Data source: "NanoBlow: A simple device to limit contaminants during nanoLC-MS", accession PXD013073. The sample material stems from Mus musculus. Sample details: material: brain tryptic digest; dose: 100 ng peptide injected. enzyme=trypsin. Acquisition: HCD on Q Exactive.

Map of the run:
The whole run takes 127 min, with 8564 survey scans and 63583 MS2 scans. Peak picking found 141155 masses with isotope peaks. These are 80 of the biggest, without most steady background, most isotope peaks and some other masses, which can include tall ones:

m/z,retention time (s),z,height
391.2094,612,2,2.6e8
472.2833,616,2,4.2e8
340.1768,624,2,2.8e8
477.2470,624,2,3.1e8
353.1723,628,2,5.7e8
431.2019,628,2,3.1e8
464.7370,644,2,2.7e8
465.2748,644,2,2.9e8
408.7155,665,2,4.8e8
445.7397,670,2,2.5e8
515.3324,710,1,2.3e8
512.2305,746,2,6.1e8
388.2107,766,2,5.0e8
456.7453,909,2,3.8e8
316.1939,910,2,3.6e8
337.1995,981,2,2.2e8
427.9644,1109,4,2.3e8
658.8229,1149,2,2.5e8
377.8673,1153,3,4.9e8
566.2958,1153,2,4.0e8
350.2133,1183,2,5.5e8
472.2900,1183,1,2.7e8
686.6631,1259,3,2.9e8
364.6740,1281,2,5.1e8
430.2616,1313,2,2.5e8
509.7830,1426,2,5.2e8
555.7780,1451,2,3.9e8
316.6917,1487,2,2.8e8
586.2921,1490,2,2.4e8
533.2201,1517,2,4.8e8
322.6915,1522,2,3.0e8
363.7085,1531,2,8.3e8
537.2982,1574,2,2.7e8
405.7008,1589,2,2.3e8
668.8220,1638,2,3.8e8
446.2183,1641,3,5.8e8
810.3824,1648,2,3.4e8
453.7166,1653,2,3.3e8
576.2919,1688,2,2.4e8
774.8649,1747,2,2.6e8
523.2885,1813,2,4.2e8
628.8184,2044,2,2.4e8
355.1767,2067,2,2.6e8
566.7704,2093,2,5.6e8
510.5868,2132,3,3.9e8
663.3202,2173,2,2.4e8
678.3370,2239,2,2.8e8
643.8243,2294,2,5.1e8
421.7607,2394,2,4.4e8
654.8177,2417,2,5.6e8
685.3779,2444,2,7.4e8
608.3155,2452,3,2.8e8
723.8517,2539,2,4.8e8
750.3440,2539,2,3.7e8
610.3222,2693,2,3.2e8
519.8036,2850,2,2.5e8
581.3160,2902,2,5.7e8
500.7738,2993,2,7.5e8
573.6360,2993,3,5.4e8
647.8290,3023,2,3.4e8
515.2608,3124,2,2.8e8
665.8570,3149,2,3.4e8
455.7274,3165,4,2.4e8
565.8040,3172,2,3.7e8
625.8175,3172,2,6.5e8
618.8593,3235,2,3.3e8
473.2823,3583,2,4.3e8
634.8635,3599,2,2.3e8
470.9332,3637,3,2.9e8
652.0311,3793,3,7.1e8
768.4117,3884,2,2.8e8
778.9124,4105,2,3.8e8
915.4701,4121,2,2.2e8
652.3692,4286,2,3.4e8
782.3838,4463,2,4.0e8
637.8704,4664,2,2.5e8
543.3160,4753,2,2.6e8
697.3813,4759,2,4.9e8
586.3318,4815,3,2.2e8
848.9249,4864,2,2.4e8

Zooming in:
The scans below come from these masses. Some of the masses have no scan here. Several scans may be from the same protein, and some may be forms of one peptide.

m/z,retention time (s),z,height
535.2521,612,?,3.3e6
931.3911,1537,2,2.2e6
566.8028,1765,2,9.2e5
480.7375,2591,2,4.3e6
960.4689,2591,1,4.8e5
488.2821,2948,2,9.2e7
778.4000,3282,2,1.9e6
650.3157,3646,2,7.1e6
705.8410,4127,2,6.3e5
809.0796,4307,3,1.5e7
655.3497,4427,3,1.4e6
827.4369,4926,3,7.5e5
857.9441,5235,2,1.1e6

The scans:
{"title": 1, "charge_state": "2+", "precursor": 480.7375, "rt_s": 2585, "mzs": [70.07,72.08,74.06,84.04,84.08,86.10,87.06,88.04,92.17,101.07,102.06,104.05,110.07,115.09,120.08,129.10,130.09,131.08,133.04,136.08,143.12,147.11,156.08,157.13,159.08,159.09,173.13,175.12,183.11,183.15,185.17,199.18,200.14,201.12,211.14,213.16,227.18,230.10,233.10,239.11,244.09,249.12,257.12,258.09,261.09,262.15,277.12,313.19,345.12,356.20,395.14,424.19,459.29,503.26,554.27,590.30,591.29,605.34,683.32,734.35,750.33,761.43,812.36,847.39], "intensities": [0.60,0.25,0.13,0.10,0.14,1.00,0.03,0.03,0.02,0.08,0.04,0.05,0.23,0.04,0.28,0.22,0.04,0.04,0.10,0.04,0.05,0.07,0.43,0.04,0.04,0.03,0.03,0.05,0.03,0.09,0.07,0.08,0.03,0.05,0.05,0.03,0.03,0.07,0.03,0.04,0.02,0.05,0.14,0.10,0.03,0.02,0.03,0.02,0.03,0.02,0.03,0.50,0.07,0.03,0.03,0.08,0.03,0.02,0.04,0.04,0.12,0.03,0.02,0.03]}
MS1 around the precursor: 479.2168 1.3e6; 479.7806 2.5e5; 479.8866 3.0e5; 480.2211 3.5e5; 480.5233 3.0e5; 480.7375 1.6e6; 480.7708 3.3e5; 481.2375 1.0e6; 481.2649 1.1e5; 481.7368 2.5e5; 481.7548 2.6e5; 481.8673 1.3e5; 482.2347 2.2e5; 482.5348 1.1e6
Call: LPC[+57.0215]SFVTH
Match confidence: 0.99
Peak identities:
immonium P: 70.07
immonium V: 72.08
immonium T: 74.06
immonium L/I: 86.10
immonium H: 110.07
immonium F: 120.08
immonium C(cam): 133.04
y1: 156.08
int. VT-CO: 173.13
int. VT-H2O: 183.11
a2: 183.15
int. VT: 201.12
b2: 211.14
int. PC[+57.0215]-CO: 230.10
y2-H2O: 239.11
y2: 257.12
int. PC[+57.0215]: 258.09
int. PC[+57.0215]S: 345.12
y3: 356.20
int. C[+57.0215]SF: 395.14
y7²⁺: 424.19
y4: 503.26
y5: 590.30
y6: 750.33

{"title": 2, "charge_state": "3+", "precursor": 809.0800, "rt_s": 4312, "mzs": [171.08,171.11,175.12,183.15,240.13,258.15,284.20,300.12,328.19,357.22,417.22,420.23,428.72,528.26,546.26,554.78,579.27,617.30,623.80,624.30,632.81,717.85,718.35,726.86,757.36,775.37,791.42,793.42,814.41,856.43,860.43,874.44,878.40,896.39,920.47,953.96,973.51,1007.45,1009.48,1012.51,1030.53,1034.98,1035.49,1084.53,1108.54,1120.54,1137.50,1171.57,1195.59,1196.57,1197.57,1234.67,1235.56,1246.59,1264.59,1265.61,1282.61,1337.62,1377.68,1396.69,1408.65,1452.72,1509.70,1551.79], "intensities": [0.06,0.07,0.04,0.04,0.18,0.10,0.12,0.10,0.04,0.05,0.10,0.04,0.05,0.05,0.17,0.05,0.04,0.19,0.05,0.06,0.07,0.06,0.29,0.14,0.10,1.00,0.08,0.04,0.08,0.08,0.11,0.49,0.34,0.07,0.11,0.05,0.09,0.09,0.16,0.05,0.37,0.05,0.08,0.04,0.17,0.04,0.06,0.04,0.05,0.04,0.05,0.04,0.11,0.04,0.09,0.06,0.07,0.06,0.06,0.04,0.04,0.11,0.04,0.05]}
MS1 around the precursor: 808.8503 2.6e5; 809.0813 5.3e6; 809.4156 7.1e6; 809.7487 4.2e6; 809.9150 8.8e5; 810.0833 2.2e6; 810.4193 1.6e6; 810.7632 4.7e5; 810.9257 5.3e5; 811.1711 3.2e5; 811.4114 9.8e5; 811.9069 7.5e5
Call: STEPC[+57.0215]AHLLVSSIGVVGTAEQNR
Match confidence: 0.99
Peak identities:
b2-H2O: 171.08
int. IG: 171.11
y1: 175.12
int. SIG-H2O: 240.13
int. SIG: 258.15
b3-H2O: 300.12
int. SIGV: 357.22
y3: 417.22
y8-H2O²⁺: 428.72
y4: 546.26
b10²⁺: 554.78
int. PC[+57.0215]AHL: 579.27
y5: 617.30
b12-H2O²⁺: 632.81
b14-H2O²⁺: 717.85
y6: 718.35
b14²⁺: 726.86
y7-H2O: 757.36
y7: 775.37
y8-H2O: 856.43
y8: 874.44
b8: 896.39
y9: 973.51
b9: 1009.48
y10-H2O: 1012.51
y10: 1030.53
b10: 1108.54
b11: 1195.59
b12: 1282.61
b13-H2O: 1377.68
b14: 1452.72
b15: 1551.79

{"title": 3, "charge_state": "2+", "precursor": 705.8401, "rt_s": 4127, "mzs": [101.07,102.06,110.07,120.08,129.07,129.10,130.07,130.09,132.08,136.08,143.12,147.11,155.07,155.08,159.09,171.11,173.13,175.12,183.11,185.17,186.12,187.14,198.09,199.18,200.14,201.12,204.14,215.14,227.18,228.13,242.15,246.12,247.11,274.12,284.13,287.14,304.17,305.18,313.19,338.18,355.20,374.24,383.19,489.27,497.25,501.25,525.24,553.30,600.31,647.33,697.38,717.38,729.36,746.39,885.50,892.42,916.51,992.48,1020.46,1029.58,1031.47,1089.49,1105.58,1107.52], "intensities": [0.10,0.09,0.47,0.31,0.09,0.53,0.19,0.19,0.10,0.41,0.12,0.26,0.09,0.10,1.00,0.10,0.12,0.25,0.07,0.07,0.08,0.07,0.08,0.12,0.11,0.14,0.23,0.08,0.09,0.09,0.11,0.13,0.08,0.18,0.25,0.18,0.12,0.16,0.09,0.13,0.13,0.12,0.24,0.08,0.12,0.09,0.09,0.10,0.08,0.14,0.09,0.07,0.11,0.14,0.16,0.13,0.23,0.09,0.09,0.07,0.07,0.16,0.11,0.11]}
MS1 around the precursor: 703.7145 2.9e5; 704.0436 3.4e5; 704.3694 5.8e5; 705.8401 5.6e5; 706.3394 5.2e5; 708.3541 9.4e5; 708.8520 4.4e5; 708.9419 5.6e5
Call: SLHYVEYQSWV
Match confidence: 0.99
Peak identities:
immonium Q: 101.07
immonium E: 102.06
immonium H: 110.07
immonium Y: 136.08
immonium W: 159.09
a2: 173.13
b2-H2O: 183.11
b2: 201.12
y2: 304.17
b3: 338.18
b4: 501.25
b5: 600.31
b6: 729.36
b7: 892.42
a8: 992.48
b8: 1020.46
b9-H2O: 1089.49
b9: 1107.52

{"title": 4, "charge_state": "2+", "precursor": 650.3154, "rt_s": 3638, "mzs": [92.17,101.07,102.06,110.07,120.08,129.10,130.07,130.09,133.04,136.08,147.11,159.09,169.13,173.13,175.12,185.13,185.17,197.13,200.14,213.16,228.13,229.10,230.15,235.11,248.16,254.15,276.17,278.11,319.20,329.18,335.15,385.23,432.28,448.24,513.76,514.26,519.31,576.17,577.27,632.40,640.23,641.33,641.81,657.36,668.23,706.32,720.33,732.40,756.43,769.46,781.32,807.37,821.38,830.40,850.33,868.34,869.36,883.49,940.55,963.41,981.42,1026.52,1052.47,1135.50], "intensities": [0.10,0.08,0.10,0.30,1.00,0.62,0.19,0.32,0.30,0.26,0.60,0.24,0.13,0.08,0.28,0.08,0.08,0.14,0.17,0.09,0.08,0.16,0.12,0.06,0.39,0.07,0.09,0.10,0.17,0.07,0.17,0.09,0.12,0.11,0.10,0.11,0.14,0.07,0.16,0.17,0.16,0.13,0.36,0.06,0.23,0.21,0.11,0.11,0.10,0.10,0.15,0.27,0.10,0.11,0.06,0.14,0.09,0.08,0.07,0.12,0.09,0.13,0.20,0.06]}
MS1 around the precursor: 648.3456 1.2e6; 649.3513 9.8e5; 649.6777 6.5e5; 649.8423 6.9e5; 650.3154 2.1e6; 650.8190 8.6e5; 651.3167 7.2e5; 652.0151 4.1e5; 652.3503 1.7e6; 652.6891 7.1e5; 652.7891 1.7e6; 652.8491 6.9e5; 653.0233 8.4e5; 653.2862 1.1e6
Call: C[+57.0215]IC[+57.0215]N[-17.0265]HLSLATK
Match confidence: 0.75
Alternatives: other, probability 0.25
Peak identities:
immonium H: 110.07
y1-H2O: 129.10
y1-NH3: 130.09
a1: 133.04
y1: 147.11
int. LA: 185.13
y2-H2O: 230.15
y2: 248.16
y3: 319.20
y7²⁺: 385.23
y4: 432.28
y9²⁺: 513.76
y9²⁺ 13C: 514.26
y5: 519.31
y6: 632.40
precursor-NH3²⁺: 641.81
b5: 668.23
y7: 769.46
b6: 781.32
b7-H2O: 850.33
b7: 868.34
b8-H2O: 963.41
b8: 981.42
y9: 1026.52
b9: 1052.47
b10-H2O: 1135.50

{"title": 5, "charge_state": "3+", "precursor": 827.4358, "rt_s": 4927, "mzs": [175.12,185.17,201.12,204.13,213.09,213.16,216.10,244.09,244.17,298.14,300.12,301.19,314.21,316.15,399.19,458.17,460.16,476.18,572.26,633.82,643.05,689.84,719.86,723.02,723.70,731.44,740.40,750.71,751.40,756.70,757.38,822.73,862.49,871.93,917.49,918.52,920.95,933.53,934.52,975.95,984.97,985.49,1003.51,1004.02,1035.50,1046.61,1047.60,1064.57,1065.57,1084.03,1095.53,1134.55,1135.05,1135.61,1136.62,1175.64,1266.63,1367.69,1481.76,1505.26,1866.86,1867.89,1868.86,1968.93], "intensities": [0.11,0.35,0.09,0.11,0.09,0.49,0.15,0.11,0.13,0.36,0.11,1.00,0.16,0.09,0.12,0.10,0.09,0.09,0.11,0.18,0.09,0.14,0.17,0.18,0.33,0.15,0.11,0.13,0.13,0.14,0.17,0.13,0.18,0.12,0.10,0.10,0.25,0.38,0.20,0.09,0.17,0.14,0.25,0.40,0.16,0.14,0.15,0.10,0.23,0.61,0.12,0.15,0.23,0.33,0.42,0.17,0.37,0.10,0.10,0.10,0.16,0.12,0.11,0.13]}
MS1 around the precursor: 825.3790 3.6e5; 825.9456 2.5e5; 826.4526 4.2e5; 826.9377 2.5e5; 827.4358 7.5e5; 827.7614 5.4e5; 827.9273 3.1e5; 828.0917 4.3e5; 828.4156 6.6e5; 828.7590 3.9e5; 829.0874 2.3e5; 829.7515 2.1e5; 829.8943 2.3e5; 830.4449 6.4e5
Call: VLTPTQVMNRPSSISWDGLD[-18.0106]PGK
Match confidence: 0.15
Alternatives: VLTPTQVMNRPSSISWD[-18.0106]GLDPGK, probability 0.10; other, probability 0.75
Too few site-determining ions to place the modification firmly.
Peak identities (top candidate):
a2: 185.17
y2: 204.13
b2: 213.16
y3: 301.19
b3: 314.21
y20³⁺: 723.02
y21³⁺: 756.70
y17²⁺: 920.95
y18²⁺: 984.97
b18²⁺: 985.49
y19²⁺: 1035.50
y20²⁺: 1084.03
y21²⁺: 1134.55
y21²⁺ 13C: 1135.05
y18: 1968.93

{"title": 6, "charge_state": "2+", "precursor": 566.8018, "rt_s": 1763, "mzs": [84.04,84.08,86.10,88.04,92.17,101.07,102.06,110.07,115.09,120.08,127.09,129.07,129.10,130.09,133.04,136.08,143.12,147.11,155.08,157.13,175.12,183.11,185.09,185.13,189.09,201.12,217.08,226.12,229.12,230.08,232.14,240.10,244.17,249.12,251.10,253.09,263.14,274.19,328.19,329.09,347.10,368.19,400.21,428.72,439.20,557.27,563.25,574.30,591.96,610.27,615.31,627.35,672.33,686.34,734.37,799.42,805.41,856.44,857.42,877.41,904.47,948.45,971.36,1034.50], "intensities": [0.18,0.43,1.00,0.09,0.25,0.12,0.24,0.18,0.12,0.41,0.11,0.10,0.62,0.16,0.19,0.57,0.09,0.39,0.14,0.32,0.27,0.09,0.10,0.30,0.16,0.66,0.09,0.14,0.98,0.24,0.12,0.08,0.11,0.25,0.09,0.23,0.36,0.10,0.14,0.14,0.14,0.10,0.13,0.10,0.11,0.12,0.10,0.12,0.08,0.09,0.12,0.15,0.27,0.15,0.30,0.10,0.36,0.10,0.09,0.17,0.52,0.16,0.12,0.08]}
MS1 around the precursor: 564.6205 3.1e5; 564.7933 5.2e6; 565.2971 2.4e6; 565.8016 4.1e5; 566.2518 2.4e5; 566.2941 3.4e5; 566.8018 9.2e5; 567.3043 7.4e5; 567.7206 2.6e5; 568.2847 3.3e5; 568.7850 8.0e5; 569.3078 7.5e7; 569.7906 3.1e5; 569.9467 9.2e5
Call: VEVATEETVR
Match confidence: 0.99
Peak identities:
immonium E-H2O: 84.04
immonium E: 102.06
y1: 175.12
a2: 201.12
b2: 229.12
y2: 274.19
b3: 328.19
y5-H2O: 615.31
y6: 734.37
y7: 805.41
y8: 904.47

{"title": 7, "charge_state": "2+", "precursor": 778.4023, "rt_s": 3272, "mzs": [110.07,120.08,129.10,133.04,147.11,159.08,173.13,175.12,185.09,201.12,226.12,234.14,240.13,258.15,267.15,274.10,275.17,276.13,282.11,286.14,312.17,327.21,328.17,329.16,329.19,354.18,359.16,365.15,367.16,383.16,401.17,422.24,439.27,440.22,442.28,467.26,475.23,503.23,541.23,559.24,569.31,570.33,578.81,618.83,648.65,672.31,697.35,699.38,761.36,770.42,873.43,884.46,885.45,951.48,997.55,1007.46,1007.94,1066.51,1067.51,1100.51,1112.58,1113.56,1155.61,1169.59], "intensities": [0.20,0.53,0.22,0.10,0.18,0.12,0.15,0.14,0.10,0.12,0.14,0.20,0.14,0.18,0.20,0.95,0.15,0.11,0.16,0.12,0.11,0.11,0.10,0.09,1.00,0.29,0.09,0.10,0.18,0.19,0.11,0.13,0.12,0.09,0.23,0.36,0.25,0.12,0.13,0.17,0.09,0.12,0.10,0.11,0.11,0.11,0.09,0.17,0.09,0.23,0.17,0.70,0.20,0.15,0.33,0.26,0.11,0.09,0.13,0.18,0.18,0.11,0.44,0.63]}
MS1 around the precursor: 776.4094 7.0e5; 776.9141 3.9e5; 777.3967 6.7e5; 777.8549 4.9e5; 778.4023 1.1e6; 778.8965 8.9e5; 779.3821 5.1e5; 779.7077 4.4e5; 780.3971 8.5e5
Call: TGDLGDINAEQLPGR
Match confidence: 0.90
Peak identities:
b2: 159.08
y1: 175.12
b3: 274.10
int. GDL: 286.14
y3-NH3: 312.17
y3: 329.19
y4: 442.28
b6-H2O: 541.23
b6: 559.24
b7: 672.31
y6: 699.38
y7: 770.42
y8: 884.46
y9: 997.55
y10: 1112.58
y11: 1169.59

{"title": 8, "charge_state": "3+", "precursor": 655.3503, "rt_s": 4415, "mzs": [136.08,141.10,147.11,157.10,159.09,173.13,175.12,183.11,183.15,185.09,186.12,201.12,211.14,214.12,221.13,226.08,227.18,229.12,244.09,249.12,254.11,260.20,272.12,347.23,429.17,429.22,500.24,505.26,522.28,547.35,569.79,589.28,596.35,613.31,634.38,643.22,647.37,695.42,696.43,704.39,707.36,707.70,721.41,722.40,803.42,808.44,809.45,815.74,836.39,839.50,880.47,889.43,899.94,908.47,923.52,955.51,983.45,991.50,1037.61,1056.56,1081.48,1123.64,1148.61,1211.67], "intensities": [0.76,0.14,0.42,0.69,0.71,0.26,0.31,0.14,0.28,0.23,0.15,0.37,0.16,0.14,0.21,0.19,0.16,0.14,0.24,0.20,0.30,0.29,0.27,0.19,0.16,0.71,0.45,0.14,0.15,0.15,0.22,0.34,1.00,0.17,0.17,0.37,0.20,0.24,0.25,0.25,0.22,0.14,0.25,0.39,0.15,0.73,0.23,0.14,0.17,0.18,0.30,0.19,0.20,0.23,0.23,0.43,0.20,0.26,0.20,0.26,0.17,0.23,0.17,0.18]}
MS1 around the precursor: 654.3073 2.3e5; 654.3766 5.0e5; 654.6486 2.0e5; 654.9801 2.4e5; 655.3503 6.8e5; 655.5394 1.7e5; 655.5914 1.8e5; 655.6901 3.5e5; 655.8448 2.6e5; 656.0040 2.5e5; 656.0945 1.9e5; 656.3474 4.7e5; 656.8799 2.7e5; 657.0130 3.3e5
Call: RPPGNISWTFSSSSLSLK
Match confidence: 0.99
Peak identities:
y1: 147.11
immonium W: 159.09
y2: 260.20
y3: 347.23
b9²⁺: 505.26
b5: 522.28
y5: 547.35
b10-H2O²⁺: 569.79
b11-H2O²⁺: 613.31
y6: 634.38
b7-H2O: 704.39
y7: 721.41
b7: 722.40
y8: 808.44
b8: 908.47
y9: 955.51
b9-H2O: 991.50
y10: 1056.56

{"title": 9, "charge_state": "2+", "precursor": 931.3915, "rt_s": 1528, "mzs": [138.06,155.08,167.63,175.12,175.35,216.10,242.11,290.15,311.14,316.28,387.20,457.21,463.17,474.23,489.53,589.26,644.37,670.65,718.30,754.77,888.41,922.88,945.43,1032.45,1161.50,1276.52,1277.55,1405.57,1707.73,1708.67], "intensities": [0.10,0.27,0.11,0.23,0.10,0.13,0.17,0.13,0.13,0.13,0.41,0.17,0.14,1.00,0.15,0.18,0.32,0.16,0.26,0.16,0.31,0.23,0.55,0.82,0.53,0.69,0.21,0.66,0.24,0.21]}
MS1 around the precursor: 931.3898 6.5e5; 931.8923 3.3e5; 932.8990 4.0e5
Call: GPSSQEDESGGLEDSPDR
Match confidence: 0.99
Peak identities:
b2: 155.08
y1: 175.12
int. SQ: 216.10
b3: 242.11
b4-H2O: 311.14
y3: 387.20
b5: 457.21
y4: 474.23
y5: 589.26
y6: 718.30
y8: 888.41
precursor-NH3²⁺: 922.88
y9: 945.43
y10: 1032.45
y11: 1161.50
y12: 1276.52
y13: 1405.57

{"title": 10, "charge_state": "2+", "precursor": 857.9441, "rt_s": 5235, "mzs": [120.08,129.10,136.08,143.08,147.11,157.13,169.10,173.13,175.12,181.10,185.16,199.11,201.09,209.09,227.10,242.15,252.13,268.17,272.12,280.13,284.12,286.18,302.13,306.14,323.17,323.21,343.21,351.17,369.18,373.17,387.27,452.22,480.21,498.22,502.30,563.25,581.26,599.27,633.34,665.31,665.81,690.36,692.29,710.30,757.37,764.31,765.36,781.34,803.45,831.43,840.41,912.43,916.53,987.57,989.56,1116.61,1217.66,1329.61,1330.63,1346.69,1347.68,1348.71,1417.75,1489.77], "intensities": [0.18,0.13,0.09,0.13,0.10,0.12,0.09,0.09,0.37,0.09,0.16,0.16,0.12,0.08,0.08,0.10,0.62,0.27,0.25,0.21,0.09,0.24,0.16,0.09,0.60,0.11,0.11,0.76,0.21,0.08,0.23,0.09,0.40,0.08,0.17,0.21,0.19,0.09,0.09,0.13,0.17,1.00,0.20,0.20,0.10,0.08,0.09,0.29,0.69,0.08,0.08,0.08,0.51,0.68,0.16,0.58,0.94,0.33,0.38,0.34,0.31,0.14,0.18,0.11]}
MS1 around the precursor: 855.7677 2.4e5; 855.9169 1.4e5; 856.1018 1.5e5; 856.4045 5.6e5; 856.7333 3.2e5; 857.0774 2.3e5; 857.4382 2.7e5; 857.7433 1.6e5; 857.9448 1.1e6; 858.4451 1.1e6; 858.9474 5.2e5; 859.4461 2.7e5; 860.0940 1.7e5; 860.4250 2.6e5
Call: EPAAETEALLGMDLVR
Match confidence: 0.99
Peak identities:
int. AA: 143.08
int. PA: 169.10
y1: 175.12
a2: 199.11
int. AE: 201.09
b2-H2O: 209.09
b2: 227.10
int. AAE: 272.12
b3-H2O: 280.13
int. AET-H2O: 284.12
int. AET: 302.13
b4-H2O: 351.17
b4: 369.18
int. AAET: 373.17
y3: 387.27
b5-H2O: 480.21
b5: 498.22
y4: 502.30
b6-H2O: 581.26
b6: 599.27
y5: 633.34
y6: 690.36
b7-H2O: 710.30
b8-H2O: 781.34
y7: 803.45
b9: 912.43
y8: 916.53
y9: 987.57
y10: 1116.61
y11: 1217.66
y12: 1346.69
y13: 1417.75

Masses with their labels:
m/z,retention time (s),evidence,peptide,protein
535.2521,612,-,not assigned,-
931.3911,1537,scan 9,GPSSQEDESGGLEDSPDR,Epb41l1
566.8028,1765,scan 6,VEVATEETVR,Epb41l1
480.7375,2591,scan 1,LPC[+57.0215]SFVTH,Epb41l1 (or a close relative)
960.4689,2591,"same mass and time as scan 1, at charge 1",LPC[+57.0215]SFVTH,Epb41l1 (or a close relative)
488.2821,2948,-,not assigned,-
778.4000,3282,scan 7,TGDLGDINAEQLPGR,Plaa
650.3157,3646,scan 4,C[+57.0215]IC[+57.0215]N[-17.0265]HLSLATK (uncertain),"Scrn1, if the peptide is right"
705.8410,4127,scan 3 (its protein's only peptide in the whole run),SLHYVEYQSWV,RP23-163L4.1-010 (rests on one peptide)
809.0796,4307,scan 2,STEPC[+57.0215]AHLLVSSIGVVGTAEQNR,Ddt
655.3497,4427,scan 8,RPPGNISWTFSSSSLSLK,Cntn2
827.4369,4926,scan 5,VLTPTQVMNRPSSISWDGLD[-18.0106]PGK (only a guess),"Pebp1, if the peptide is right"
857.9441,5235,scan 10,EPAAETEALLGMDLVR,Scrn1

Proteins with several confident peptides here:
- Scans 1, 6 and 9: 3 peptides of Erythrocyte membrane protein band 4.1 like 1 (Epb41l1, E9PV14). These scans cover residues 205-212, 611-620 and 1340-1357 of its 1556 residues. 1 of the peptides could also come from a close relative.